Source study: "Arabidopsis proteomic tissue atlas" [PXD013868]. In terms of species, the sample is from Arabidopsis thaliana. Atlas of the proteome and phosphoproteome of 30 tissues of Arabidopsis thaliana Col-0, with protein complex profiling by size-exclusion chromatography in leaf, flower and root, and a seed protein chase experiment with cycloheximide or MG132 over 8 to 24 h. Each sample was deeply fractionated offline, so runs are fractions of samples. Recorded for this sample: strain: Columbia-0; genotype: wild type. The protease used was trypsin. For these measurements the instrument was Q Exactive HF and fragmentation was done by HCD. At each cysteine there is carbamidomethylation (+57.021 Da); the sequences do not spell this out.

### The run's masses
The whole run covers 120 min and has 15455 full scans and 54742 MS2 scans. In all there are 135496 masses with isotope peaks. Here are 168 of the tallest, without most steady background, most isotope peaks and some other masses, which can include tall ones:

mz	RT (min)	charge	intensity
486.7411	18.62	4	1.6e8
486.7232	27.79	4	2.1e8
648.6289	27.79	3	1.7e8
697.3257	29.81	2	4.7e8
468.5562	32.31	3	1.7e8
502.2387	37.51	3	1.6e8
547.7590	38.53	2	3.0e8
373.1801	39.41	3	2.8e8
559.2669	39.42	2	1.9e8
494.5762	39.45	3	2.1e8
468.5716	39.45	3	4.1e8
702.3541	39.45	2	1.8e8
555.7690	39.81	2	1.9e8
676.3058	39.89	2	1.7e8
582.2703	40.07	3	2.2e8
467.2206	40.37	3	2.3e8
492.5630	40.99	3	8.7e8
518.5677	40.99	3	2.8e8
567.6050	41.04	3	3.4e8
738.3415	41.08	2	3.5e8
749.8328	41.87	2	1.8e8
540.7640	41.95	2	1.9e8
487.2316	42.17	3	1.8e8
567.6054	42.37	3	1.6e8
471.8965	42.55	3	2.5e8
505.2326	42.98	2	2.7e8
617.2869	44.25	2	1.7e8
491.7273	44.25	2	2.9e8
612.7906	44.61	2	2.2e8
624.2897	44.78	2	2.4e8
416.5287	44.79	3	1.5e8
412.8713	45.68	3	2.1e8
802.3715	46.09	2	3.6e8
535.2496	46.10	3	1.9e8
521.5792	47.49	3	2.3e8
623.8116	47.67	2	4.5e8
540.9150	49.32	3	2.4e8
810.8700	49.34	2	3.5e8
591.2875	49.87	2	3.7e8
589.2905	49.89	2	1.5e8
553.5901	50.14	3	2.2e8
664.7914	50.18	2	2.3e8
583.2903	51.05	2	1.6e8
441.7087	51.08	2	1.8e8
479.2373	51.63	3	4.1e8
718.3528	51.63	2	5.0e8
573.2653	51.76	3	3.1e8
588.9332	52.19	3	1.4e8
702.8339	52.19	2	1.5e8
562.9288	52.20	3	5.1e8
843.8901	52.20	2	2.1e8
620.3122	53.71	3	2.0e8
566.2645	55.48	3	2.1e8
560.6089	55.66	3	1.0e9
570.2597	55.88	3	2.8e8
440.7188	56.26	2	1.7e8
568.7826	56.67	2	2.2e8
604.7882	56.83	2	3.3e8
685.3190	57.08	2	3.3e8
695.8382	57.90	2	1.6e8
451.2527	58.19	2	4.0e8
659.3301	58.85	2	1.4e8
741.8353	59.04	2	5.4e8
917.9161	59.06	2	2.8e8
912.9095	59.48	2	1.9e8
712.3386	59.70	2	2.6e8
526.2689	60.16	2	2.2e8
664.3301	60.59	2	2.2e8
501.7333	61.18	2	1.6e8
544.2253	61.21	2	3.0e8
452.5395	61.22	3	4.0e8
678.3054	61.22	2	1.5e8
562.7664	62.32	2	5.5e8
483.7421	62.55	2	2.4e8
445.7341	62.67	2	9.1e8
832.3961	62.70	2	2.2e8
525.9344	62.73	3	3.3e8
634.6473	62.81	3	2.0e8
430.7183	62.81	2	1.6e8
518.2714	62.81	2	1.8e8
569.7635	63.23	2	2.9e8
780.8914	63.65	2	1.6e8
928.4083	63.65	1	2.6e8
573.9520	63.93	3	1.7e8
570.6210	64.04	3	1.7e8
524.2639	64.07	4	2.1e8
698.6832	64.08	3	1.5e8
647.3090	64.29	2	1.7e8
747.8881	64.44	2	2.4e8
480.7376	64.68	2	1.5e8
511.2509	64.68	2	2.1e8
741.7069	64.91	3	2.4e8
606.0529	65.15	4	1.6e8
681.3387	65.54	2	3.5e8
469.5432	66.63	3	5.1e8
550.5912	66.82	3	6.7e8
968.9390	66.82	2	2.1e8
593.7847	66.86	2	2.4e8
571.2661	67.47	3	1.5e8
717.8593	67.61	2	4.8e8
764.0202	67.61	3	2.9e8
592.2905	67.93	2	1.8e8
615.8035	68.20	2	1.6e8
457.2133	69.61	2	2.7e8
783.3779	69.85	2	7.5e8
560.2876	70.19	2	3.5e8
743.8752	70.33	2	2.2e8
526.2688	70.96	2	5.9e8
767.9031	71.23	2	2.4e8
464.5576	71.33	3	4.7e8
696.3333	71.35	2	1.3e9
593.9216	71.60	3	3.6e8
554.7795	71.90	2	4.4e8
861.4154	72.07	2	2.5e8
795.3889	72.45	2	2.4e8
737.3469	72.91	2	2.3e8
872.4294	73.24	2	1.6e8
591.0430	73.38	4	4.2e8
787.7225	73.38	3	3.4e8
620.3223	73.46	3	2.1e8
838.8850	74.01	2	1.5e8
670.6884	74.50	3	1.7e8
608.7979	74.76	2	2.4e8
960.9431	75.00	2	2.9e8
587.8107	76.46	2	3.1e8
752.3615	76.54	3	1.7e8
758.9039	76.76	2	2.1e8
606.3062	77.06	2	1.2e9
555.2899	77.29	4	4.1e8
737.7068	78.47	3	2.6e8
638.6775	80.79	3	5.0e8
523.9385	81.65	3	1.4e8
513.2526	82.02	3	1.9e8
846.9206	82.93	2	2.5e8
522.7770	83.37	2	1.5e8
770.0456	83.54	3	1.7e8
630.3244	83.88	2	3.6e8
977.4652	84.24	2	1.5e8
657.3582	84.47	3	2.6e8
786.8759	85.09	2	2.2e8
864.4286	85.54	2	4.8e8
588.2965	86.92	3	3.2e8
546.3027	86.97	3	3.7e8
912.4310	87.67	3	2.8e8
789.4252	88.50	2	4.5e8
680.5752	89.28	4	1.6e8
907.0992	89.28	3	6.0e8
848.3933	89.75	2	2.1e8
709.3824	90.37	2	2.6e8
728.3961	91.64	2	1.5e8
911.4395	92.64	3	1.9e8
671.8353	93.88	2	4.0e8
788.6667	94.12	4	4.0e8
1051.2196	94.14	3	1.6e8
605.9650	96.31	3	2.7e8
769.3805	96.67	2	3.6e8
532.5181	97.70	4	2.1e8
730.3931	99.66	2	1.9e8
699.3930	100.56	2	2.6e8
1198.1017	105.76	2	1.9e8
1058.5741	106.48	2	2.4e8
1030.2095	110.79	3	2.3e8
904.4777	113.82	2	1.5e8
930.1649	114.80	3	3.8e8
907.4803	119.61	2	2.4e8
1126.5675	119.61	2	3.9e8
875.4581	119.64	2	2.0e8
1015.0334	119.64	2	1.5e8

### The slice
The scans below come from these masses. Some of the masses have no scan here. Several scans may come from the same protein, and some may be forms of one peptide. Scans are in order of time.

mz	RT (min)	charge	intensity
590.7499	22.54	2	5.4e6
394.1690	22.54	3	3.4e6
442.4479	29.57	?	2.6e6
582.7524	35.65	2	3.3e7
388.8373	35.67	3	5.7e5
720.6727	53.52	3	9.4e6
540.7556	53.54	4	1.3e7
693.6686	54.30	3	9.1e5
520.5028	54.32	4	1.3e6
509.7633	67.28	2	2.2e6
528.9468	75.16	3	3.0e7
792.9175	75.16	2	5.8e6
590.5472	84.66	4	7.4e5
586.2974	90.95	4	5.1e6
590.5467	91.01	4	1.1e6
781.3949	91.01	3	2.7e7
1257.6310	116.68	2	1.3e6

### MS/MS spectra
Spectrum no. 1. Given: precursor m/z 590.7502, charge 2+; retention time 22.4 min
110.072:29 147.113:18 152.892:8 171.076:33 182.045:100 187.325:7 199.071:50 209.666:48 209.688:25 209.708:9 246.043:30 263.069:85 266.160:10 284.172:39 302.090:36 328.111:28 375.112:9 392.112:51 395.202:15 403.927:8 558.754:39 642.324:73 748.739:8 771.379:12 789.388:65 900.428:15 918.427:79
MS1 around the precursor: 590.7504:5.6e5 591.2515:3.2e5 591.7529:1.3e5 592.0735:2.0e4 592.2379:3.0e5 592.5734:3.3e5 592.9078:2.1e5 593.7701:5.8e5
Proposed sequence: DM(ox)EFTEQHK [99%]
Peak assignments:
imm H	110.072
y1	147.113
b2-CH4SO	199.071
b2	263.069
y2-H2O	266.160
y2	284.172
b3	392.112
y6²⁺	395.202
p-CH4SO²⁺	558.754
y5	642.324
y6-H2O	771.379
y6	789.388
y7-H2O	900.428
y7	918.427

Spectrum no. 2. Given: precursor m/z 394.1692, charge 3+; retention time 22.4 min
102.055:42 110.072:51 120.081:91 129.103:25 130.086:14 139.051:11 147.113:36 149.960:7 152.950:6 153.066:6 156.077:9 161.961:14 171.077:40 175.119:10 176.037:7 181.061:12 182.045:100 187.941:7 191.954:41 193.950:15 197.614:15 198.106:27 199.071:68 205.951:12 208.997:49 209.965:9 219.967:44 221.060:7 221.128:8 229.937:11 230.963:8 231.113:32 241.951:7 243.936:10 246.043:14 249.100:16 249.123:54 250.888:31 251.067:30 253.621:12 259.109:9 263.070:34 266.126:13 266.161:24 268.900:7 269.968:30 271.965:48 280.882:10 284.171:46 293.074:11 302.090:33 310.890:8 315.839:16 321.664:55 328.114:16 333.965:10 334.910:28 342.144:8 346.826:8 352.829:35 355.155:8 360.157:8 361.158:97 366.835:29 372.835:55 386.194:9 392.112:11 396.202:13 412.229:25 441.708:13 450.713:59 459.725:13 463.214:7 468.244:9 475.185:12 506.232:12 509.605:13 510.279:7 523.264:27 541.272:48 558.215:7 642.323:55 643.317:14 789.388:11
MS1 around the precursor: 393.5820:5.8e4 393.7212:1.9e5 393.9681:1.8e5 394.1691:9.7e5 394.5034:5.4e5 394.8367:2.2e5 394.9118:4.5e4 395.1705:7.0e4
The same neutral mass as scan 1, at another charge and at about the same time. Recurring here: that scan's b2, b3, y1, y2, y5 and y6.
Proposed sequence: DM(ox)EFTEQHK [99%]
Peak assignments:
imm E	102.055
imm H	110.072
imm F	120.081
y1-H2O	129.103
y1-NH3	130.086
y1	147.113
y3-NH3²⁺	198.106
b2-CH4SO	199.071
b2	263.070
y2-H2O	266.161
y2	284.171
y5²⁺	321.664
b3-CH4SO	328.114
p-CH4SO³⁺	372.835
y6-H2O²⁺	386.194
b3	392.112
y3	412.229
y7-H2O²⁺	450.713
y7²⁺	459.725
b4-CH4SO	475.185
y4-H2O	523.264
y4	541.272
y5	642.323
y6	789.388

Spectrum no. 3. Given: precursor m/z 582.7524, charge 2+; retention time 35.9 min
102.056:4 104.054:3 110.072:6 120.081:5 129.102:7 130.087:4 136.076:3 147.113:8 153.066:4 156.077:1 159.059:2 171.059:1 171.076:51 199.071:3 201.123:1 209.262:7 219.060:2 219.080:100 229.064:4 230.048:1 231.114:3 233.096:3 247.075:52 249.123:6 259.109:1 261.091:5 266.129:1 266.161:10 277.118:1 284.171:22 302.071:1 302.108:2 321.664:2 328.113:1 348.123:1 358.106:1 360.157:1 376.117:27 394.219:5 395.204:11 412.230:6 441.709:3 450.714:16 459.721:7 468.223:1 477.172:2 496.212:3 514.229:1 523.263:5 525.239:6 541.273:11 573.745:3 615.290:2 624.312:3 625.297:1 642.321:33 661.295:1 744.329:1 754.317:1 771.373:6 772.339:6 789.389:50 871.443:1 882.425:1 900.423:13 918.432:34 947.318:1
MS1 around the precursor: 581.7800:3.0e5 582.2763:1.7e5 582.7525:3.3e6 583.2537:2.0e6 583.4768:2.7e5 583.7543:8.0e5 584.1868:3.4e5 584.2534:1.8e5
Relative to scan 2, this peptide measures about 16.00 Da lighter. Shared peaks include that scan's y1, y2, y3, y4, y5, y5²⁺, y6 and y7²⁺. Shifted by that mass: scan 2's b2 to 247.075, b3 to 376.117.
Proposed sequence: DMEFTEQHK [99%]
Peak assignments:
imm E	102.056
imm M	104.054
imm H	110.072
imm F	120.081
y1-H2O	129.102
y1-NH3	130.087
y1	147.113
a2	219.080
b2-H2O	229.064
int. FT-H2O	231.114
int. ME-CO	233.096
b2	247.075
int. FT	249.123
int. EF-H2O	259.109
int. ME	261.091
y2-H2O	266.161
int. EF	277.118
y2	284.171
y5²⁺	321.664
a3	348.123
b3-H2O	358.106
b3	376.117
y3-H2O	394.219
y3	412.230
y7-H2O²⁺	450.714
y7²⁺	459.721
int. TEQH	496.212
y4-H2O	523.263
y8²⁺	525.239
y4	541.273
p-H2O²⁺	573.745
y5-H2O	624.312
y5-NH3	625.297
y5	642.321
y6-H2O	771.373
y6	789.389
y7-H2O	900.423
y7	918.432

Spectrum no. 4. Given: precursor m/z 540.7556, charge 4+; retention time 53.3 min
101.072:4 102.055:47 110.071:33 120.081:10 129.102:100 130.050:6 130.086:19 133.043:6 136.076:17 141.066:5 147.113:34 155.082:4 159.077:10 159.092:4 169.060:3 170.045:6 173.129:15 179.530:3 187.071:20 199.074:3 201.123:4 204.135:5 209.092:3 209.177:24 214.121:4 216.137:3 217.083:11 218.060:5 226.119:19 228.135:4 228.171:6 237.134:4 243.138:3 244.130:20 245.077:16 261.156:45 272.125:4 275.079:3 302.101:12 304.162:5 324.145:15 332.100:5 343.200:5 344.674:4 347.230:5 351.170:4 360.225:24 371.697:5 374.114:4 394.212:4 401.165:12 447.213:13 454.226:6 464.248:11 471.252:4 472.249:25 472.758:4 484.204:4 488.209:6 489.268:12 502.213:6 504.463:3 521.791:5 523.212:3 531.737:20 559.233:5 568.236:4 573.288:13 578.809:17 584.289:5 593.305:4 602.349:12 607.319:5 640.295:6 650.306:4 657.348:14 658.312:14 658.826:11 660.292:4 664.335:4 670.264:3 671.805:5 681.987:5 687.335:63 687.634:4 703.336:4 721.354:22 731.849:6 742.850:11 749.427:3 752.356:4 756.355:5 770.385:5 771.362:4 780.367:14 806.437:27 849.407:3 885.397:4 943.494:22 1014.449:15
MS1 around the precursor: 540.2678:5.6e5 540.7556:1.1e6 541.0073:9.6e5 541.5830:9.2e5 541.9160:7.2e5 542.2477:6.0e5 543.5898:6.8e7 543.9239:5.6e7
Proposed sequence: VKDEEGEGCNVHGFLEVNK [99%]
Peak assignments:
imm E	102.055
imm H	110.071
imm F	120.081
y1-H2O	129.102
y1-NH3	130.086
imm C(cam)	133.043
y1	147.113
int. EG-CO	159.077
int. EG-H2O	169.060
int. EG	187.071
int. NV	214.121
int. DE-CO	217.083
int. GC	218.060
b2	228.171
int. VH	237.134
y2-NH3	244.130
int. DE	245.077
y2	261.156
int. CN	275.079
int. GCN	332.100
b3	343.200
y3	360.225
b4-H2O	454.226
y4-H2O	471.252
b4	472.249
y4	489.268
int. KDEE	502.213
y9²⁺	521.791
y10²⁺	578.809
y5	602.349
b6-H2O	640.295
y11-NH3²⁺	650.306
b6	658.312
y11²⁺	658.826
y12²⁺	687.335
y13-H2O²⁺	742.850
y6	749.427
y14-H2O²⁺	771.362
y14²⁺	780.367
y7	806.437
y8	943.494

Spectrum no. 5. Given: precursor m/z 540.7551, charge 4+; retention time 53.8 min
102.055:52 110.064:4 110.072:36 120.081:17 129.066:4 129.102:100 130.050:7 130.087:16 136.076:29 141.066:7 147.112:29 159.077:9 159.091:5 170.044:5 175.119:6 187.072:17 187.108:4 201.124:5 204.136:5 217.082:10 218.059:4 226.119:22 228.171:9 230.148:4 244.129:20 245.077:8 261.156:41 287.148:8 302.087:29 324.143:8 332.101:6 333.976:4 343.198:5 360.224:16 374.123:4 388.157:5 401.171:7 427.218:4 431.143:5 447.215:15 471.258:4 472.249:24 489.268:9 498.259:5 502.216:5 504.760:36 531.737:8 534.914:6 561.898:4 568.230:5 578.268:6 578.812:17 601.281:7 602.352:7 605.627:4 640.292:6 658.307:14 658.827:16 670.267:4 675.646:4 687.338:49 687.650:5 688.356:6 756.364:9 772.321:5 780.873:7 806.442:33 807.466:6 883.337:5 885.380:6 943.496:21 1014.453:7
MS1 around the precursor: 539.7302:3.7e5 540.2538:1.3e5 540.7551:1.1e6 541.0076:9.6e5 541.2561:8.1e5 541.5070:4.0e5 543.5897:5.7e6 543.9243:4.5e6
The same precursor as scan 4. Recurring here: scan 4's y3, y4, y5, y7, y8, y10²⁺, y11²⁺ and y12²⁺.
Proposed sequence: VKDEEGEGCNVHGFLEVNK [99%]
Peak assignments:
imm E	102.055
imm H	110.072
imm F	120.081
y1-H2O	129.102
y1-NH3	130.087
y1	147.112
int. EG-CO	159.077
int. EG	187.072
int. DE-CO	217.082
int. GC	218.059
b2	228.171
y2-NH3	244.129
int. DE	245.077
y2	261.156
int. GCN	332.101
b3	343.198
y3	360.224
int. DEE	374.123
int. DEEG	431.143
y4-H2O	471.258
y4	489.268
int. KDEE	502.216
y10²⁺	578.812
b5	601.281
y5	602.352
b6-H2O	640.292
b6	658.307
y11²⁺	658.827
y12²⁺	687.338
y18³⁺	687.650
y7	806.442
y8	943.496

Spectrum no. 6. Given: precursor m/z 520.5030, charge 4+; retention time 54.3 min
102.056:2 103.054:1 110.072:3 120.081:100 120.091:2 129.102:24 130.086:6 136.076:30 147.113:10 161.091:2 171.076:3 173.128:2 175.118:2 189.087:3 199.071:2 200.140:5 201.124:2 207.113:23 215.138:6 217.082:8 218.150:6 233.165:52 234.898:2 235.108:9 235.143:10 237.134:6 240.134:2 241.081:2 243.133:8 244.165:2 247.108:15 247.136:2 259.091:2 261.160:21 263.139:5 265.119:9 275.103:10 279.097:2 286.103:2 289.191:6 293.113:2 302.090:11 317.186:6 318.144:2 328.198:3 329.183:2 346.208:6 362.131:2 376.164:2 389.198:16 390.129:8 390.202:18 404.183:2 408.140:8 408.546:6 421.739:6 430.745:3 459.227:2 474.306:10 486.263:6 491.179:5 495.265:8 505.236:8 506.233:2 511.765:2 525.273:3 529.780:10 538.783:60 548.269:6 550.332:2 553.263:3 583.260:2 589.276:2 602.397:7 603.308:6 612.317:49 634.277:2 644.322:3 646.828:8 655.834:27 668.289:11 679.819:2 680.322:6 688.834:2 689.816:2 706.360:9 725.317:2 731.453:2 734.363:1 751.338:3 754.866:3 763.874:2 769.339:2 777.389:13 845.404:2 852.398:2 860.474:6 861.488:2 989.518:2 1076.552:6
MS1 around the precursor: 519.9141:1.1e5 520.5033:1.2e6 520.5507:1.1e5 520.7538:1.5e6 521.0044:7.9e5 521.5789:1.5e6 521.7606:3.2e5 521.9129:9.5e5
Proposed sequence: FIEYDTSFSEEEKKQAK [99%]
Peak assignments:
imm E	102.056
imm F	120.081
y1-H2O	129.102
y1-NH3	130.086
imm Y	136.076
y1	147.113
int. TS-CO	161.091
int. TS-H2O	171.076
int. TS	189.087
int. DT-H2O	199.071
y2-H2O	200.140
y2-NH3	201.124
int. SF-CO	207.113
int. IE-CO	215.138
int. DT	217.082
y2	218.150
a2	233.165
int. SF	235.108
int. EE-H2O	241.081
int. IE	243.133
int. EE	259.091
b2	261.160
int. EY-CO	265.119
int. EY-H2O	275.103
int. YD	279.097
int. EY	293.113
y3-H2O	328.198
y3-NH3	329.183
y3	346.208
int. EYD-H2O	390.129
b3	390.202
int. EYD	408.140
y10³⁺	408.546
y7-H2O²⁺	421.739
y7²⁺	430.745
y4	474.306
y8-H2O²⁺	486.263
y8²⁺	495.265
a4	525.273
y9-H2O²⁺	529.780
y9²⁺	538.783
b4	553.263
y5	602.397
y10-H2O²⁺	603.308
y10²⁺	612.317
y11-H2O²⁺	646.828
y11²⁺	655.834
b5	668.289
y12²⁺	706.360
b6-H2O	751.338
y13-H2O²⁺	754.866
y13²⁺	763.874
b6	769.339
y14²⁺	845.404
y7	860.474
y8	989.518
y9	1076.552

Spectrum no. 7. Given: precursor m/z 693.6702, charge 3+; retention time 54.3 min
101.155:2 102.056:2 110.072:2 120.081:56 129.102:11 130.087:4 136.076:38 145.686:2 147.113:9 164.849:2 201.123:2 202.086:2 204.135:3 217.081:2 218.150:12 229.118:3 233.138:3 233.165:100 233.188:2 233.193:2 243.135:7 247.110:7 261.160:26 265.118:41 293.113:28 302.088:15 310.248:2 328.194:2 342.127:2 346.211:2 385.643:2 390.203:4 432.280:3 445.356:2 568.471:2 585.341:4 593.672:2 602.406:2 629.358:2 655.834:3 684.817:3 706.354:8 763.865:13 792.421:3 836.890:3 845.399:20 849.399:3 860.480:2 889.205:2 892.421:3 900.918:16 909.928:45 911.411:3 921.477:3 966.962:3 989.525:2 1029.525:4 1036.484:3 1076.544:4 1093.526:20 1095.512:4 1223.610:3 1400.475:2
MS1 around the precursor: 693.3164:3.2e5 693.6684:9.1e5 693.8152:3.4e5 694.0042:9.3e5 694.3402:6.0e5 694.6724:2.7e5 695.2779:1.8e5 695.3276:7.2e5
Same neutral mass as scan 6, at another charge and at about the same time. Recurring here: that scan's y5, y7, y8, y9, y11²⁺, y12²⁺, y13²⁺ and y14²⁺.
Proposed sequence: FIEYDTSFSEEEKKQAK [99%]
Peak assignments:
imm E	102.056
imm F	120.081
y1-H2O	129.102
y1-NH3	130.087
imm Y	136.076
y1	147.113
y2-NH3	201.123
int. DT	217.081
y2	218.150
a2	233.165
int. IE	243.135
b2	261.160
int. EY-CO	265.118
int. EY	293.113
y3	346.211
b3	390.203
y5	602.406
y11²⁺	655.834
y12²⁺	706.354
y13²⁺	763.865
y14-NH3²⁺	836.890
y14²⁺	845.399
y7	860.480
y15-H2O²⁺	900.918
y15²⁺	909.928
b16²⁺	966.962
y8	989.525
y9	1076.544
y10	1223.610

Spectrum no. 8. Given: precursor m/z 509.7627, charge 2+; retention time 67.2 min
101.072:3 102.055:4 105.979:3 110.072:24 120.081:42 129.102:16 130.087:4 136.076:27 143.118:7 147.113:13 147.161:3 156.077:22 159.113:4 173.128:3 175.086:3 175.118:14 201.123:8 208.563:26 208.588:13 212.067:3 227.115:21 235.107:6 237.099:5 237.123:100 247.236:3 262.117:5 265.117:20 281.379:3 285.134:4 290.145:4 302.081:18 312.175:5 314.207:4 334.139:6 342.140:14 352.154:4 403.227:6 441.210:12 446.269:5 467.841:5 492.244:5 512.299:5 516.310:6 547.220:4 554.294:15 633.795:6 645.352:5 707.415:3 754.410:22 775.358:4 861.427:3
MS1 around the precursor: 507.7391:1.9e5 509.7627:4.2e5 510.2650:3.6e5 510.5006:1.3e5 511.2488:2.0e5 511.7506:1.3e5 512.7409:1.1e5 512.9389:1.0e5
Proposed sequence: TYSLLVDAH [99%]
Peak assignments:
imm H	110.072
imm Y	136.076
y1	156.077
int. SL-CO	173.128
int. SL	201.123
y2	227.115
a2	237.123
b2	265.117
int. SLL	314.207
b3-H2O	334.139
y3	342.140
b3	352.154
y4	441.210
y5	554.294
y7	754.410

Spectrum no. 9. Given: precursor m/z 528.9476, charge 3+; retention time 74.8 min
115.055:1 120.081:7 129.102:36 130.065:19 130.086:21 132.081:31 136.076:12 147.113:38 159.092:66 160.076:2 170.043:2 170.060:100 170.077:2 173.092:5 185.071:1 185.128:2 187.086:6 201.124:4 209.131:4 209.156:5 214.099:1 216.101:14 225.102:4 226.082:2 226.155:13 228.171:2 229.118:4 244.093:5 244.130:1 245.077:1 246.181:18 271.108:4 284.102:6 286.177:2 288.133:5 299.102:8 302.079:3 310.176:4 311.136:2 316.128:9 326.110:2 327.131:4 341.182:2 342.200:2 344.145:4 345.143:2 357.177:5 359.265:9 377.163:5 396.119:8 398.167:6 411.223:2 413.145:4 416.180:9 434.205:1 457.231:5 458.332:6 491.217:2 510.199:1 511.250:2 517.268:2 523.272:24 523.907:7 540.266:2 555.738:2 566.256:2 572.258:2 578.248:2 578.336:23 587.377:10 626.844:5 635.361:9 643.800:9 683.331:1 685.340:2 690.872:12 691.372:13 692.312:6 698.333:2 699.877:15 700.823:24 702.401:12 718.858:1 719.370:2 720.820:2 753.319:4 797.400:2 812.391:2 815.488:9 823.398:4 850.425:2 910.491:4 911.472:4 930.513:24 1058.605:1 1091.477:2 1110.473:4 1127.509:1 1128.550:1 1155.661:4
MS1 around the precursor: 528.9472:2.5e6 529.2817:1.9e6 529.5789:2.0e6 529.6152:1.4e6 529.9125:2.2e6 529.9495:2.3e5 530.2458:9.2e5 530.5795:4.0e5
Proposed sequence: WENPKDLDEVLVK [99%]
Peak assignments:
y1-H2O	129.102
y1-NH3	130.086
y1	147.113
imm W	159.092
int. DL-CO	201.124
int. EN-H2O	226.082
int. PK	226.155
y2-H2O	228.171
int. DL	229.118
int. EN	244.093
int. KD	244.130
int. DE	245.077
y2	246.181
a2	288.133
b2	316.128
int. PKD	341.182
int. EVL	342.200
int. DLD	344.145
y3	359.265
b6-NH3²⁺	377.163
b3-NH3	413.145
int. LDEV	457.231
y4	458.332
b8-NH3²⁺	491.217
b4-NH3	510.199
p-NH3³⁺	523.272
b9-NH3²⁺	555.738
y10²⁺	578.336
y5	587.377
y11-NH3²⁺	626.844
y11²⁺	635.361
y12-H2O²⁺	690.872
y12-NH3²⁺	691.372
int. PKDLDE	698.333
y12²⁺	699.877
y6	702.401
b6-NH3	753.319
y7	815.488
y8	930.513
y9	1058.605
b9-NH3	1110.473
b9	1127.509
y10	1155.661

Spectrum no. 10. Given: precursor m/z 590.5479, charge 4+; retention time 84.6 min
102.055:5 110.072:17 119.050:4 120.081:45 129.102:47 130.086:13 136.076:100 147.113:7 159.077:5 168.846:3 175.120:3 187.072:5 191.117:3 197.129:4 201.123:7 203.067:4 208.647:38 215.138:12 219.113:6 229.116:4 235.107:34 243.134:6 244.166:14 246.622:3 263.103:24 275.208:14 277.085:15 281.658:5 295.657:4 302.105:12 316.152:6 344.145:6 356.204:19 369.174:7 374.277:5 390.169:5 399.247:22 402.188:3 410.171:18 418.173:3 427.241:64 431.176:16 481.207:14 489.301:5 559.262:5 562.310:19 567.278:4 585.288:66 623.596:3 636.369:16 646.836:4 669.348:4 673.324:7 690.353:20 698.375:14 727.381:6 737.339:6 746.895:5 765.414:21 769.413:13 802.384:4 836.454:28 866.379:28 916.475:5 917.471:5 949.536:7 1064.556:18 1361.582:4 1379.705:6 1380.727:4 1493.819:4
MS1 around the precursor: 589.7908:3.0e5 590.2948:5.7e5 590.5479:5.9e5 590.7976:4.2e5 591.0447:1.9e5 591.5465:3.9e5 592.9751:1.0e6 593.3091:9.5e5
Proposed sequence: RAQAYM(ox)ELSDLDLAEFDVKK with an M+1 precursor [99%]
Peak assignments:
imm E	102.055
imm F	120.081
y1-H2O	129.102
y1-NH3	130.086
imm Y	136.076
y1	147.113
int. LS	201.123
int. SD	203.067
int. EL-CO	215.138
int. DL	229.116
int. AY	235.107
int. EL	243.134
int. FD	263.103
y2	275.208
int. M(ox)E	277.085
b5²⁺	295.657
int. LSD	316.152
int. DLD	344.145
b3	356.204
b6²⁺	369.174
y3	374.277
int. M(ox)EL	390.169
a4	399.247
b4	427.241
int. SDLD	431.176
y4	489.301
y5	636.369
y11²⁺	646.836
y12²⁺	690.353
b6	737.339
y13²⁺	746.895
y6	765.414
b7-CH4SO	802.384
y7	836.454
b7	866.379
y8	949.536
y9	1064.556
y12	1379.705

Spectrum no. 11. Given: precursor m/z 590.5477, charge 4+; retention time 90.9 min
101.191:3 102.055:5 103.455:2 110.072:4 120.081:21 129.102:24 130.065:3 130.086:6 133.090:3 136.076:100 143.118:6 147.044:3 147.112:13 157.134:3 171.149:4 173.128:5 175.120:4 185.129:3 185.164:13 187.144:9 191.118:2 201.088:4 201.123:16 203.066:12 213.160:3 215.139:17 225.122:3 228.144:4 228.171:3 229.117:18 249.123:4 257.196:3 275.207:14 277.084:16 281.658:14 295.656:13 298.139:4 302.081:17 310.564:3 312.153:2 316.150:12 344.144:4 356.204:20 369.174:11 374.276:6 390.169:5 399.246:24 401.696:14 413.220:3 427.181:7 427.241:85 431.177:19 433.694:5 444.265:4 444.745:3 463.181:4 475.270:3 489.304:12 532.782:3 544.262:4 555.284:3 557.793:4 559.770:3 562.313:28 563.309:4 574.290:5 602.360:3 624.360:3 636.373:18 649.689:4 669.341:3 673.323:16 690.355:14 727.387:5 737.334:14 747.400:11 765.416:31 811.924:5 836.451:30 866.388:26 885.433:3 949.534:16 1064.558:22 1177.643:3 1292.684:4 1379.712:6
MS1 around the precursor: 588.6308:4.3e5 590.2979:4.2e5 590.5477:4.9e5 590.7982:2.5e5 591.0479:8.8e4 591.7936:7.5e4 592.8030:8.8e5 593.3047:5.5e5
Proposed sequence: RAQAYM(ox)ELSDLDLAEFDVKK with an M+1 precursor [99%]
Peak assignments:
imm E	102.055
imm F	120.081
y1-H2O	129.102
y1-NH3	130.086
imm Y	136.076
y1	147.112
int. LA-CO	157.134
int. LS-CO	173.128
int. LA	185.129
int. AE	201.088
int. LS	201.123
int. SD	203.066
b2	228.144
int. VK	228.171
int. DL	229.117
y2-H2O	257.196
y2	275.207
int. M(ox)E	277.084
b5²⁺	295.656
int. LSD-H2O	298.139
int. LSD	316.150
int. DLD	344.144
b3	356.204
b6²⁺	369.174
y3	374.276
int. M(ox)EL	390.169
a4	399.246
b4	427.241
int. SDLD	431.177
b7²⁺	433.694
int. AEFD	463.181
y8²⁺	475.270
y4	489.304
y9²⁺	532.782
y5	636.373
y12²⁺	690.355
b6	737.334
y6-H2O	747.400
y6	765.416
y7	836.451
b7	866.388
y8	949.534
y9	1064.558
y10	1177.643
y11	1292.684
y12	1379.712

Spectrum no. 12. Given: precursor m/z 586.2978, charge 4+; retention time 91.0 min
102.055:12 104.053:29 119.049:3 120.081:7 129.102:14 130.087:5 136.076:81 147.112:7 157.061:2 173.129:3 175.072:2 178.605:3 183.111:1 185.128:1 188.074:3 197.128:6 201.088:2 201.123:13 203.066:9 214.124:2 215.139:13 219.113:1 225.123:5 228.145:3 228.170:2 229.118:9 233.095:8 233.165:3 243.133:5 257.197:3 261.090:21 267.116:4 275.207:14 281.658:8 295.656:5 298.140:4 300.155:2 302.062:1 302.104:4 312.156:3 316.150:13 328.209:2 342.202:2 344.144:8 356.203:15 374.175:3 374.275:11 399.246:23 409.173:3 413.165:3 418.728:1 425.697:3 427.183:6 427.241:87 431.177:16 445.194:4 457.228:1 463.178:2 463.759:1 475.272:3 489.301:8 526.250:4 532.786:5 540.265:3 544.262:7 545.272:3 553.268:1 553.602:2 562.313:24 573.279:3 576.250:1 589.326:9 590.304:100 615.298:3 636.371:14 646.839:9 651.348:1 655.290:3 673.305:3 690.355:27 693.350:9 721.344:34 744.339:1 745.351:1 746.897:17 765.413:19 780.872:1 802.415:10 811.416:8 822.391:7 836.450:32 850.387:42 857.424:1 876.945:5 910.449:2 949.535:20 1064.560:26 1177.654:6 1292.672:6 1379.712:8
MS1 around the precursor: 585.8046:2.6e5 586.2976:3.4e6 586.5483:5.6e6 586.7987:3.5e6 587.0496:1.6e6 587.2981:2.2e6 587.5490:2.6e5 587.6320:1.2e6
Proposed sequence: RAQAYMELSDLDLAEFDVKK [99%]
Peak assignments:
imm E	102.055
imm M	104.053
imm F	120.081
y1-H2O	129.102
y1-NH3	130.087
imm Y	136.076
y1	147.112
int. LS-CO	173.129
int. SD-CO	175.072
b3²⁺	178.605
int. LS-H2O	183.111
int. LA	185.128
int. AE	201.088
int. LS	201.123
int. SD	203.066
b4²⁺	214.124
int. EL-CO	215.139
int. EL-H2O	225.123
b2	228.145
int. VK	228.170
int. DL	229.118
int. ME-CO	233.095
int. EL	243.133
y2-H2O	257.197
int. ME	261.090
y2	275.207
b5²⁺	295.656
int. LSD-H2O	298.140
int. DLA	300.155
int. LSD	316.150
a3	328.209
int. LDL	342.202
int. DLD	344.144
b3	356.203
int. MEL	374.175
y3	374.275
a4	399.246
y7²⁺	418.728
b7²⁺	425.697
b4	427.241
int. SDLD	431.177
int. ELSD	445.194
int. DLDL	457.228
int. AEFD	463.178
y8²⁺	475.272
y4	489.301
y9²⁺	532.786
a5	562.313
b5-NH3	573.279
y10²⁺	589.326
b5	590.304
y5	636.371
y11²⁺	646.839
y12²⁺	690.355
a6	693.350
b6	721.344
b13-NH3²⁺	745.351
y13²⁺	746.897
y6	765.413
b14-NH3²⁺	780.872
y14-H2O²⁺	802.415
y14²⁺	811.416
a7	822.391
y7	836.450
b7	850.387
y15²⁺	876.945
y8	949.535
y9	1064.560
y10	1177.654
y11	1292.672
y12	1379.712

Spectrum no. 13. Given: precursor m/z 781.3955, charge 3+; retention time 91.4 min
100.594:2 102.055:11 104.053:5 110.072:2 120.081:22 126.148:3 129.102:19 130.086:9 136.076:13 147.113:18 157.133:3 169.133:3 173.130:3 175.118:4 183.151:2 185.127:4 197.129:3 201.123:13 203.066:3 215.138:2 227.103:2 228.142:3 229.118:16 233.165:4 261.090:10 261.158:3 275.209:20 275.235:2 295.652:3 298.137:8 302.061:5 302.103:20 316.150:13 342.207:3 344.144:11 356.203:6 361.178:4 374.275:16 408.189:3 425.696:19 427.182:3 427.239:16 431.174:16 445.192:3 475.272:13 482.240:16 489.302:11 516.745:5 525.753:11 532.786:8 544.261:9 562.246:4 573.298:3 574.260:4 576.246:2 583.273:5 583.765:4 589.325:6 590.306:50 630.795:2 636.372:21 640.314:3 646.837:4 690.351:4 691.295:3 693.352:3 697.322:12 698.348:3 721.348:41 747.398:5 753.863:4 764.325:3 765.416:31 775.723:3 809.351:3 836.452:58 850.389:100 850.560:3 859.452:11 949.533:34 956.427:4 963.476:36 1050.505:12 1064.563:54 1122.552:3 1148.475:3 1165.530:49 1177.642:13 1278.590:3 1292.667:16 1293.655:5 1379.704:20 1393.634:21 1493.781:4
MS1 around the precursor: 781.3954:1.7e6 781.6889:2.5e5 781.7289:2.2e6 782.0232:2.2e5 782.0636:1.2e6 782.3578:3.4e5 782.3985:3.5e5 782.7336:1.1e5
Same neutral mass as scan 12, at another charge and at about the same time. The peaks in common include scan 12's y9, y9²⁺, y10, y10²⁺, y11, y11²⁺, y12 and y12²⁺.
Proposed sequence: RAQAYMELSDLDLAEFDVKK [99%]
Peak assignments:
imm E	102.055
imm M	104.053
imm F	120.081
y1-H2O	129.102
y1-NH3	130.086
imm Y	136.076
y1	147.113
int. LA-CO	157.133
int. LS-CO	173.130
int. LA	185.127
int. LS	201.123
int. SD	203.066
b2	228.142
int. DL	229.118
int. ME	261.090
y2	275.209
b5²⁺	295.652
int. LSD-H2O	298.137
int. LSD	316.150
int. DLD	344.144
b3	356.203
b6²⁺	361.178
y3	374.275
b7²⁺	425.696
b4	427.239
int. SDLD	431.174
int. ELSD	445.192
y8²⁺	475.272
b8²⁺	482.240
y4	489.302
b9-H2O²⁺	516.745
b9²⁺	525.753
y9²⁺	532.786
b10-H2O²⁺	574.260
b10²⁺	583.273
y10²⁺	589.325
b5	590.306
b11-H2O²⁺	630.795
y5	636.372
y11²⁺	646.837
y12²⁺	690.351
a6	693.352
b12²⁺	697.322
b6	721.348
y6-H2O	747.398
b13²⁺	753.863
y6	765.416
p-NH3³⁺	775.723
y7	836.452
b7	850.389
y8	949.533
b8	963.476
b9	1050.505
y9	1064.563
b10	1165.530
y10	1177.642
b11	1278.590
y11	1292.667
y12	1379.704
b12	1393.634

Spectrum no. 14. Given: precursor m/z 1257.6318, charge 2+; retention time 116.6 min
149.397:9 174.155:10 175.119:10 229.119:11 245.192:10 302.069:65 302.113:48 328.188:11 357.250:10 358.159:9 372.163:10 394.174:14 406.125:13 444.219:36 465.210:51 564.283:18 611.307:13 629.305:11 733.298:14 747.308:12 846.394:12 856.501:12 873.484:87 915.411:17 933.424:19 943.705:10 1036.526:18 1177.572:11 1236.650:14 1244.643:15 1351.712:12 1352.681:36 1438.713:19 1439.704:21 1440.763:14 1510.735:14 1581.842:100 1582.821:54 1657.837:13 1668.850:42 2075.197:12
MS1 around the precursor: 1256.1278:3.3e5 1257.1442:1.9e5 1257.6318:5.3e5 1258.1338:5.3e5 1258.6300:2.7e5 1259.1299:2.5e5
Proposed sequence: EVVEEM(ox)LSPFTSLYPLVVACSK [90%]
Peak assignments:
b2	229.119
b3	328.188
int. VEE	358.159
y3	394.174
int. EEM(ox)	406.125
y4	465.210
y5	564.283
b6	733.298
b7	846.394
y8	873.484
b8-H2O	915.411
b8	933.424
y11	1236.650
y14	1581.842
y15	1668.850

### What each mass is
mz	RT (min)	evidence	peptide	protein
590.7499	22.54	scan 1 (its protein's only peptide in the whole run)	DM(ox)EFTEQHK	CPX1 (rests on one peptide)
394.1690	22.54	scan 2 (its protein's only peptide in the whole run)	DM(ox)EFTEQHK	CPX1 (rests on one peptide)
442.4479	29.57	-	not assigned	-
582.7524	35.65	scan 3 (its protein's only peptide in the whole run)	DMEFTEQHK	CPX1 (rests on one peptide)
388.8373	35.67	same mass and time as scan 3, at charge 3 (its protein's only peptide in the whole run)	DMEFTEQHK	CPX1 (rests on one peptide)
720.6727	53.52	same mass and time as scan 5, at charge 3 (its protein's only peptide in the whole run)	VKDEEGEGCNVHGFLEVNK	Endoplasmic reticulum vesicle transporter protein (A0A178WAG4) (rests on one peptide)
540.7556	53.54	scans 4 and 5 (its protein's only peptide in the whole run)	VKDEEGEGCNVHGFLEVNK	Endoplasmic reticulum vesicle transporter protein (A0A178WAG4) (rests on one peptide)
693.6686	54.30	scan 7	FIEYDTSFSEEEKKQAK	FKBP62
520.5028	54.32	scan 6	FIEYDTSFSEEEKKQAK	FKBP62
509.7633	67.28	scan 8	TYSLLVDAH	At1g26460
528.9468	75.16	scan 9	WENPKDLDEVLVK	FKBP62
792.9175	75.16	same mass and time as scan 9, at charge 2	WENPKDLDEVLVK	FKBP62
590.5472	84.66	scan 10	RAQAYM(ox)ELSDLDLAEFDVKK with an M+1 precursor	FKBP62
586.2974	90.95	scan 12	RAQAYMELSDLDLAEFDVKK	FKBP62
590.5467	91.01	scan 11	RAQAYM(ox)ELSDLDLAEFDVKK with an M+1 precursor	FKBP62
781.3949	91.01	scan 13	RAQAYMELSDLDLAEFDVKK	FKBP62
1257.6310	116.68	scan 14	EVVEEM(ox)LSPFTSLYPLVVACSK	At1g26460

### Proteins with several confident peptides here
- Scans 6, 7, 9, 10, 11, 12 and 13: 3 peptides of Peptidyl-prolyl cis-trans isomerase FKBP62 (FKBP62, Q38931). These scans cover residues 167-179, 429-445 and 489-508 of its 551 residues.
- Scans 8 and 14: 2 peptides of Pentatricopeptide repeat-containing protein At1g26460, mitochondrial (At1g26460, Q9FZD1). These scans cover residues 422-443 and 542-550 of its 630 residues.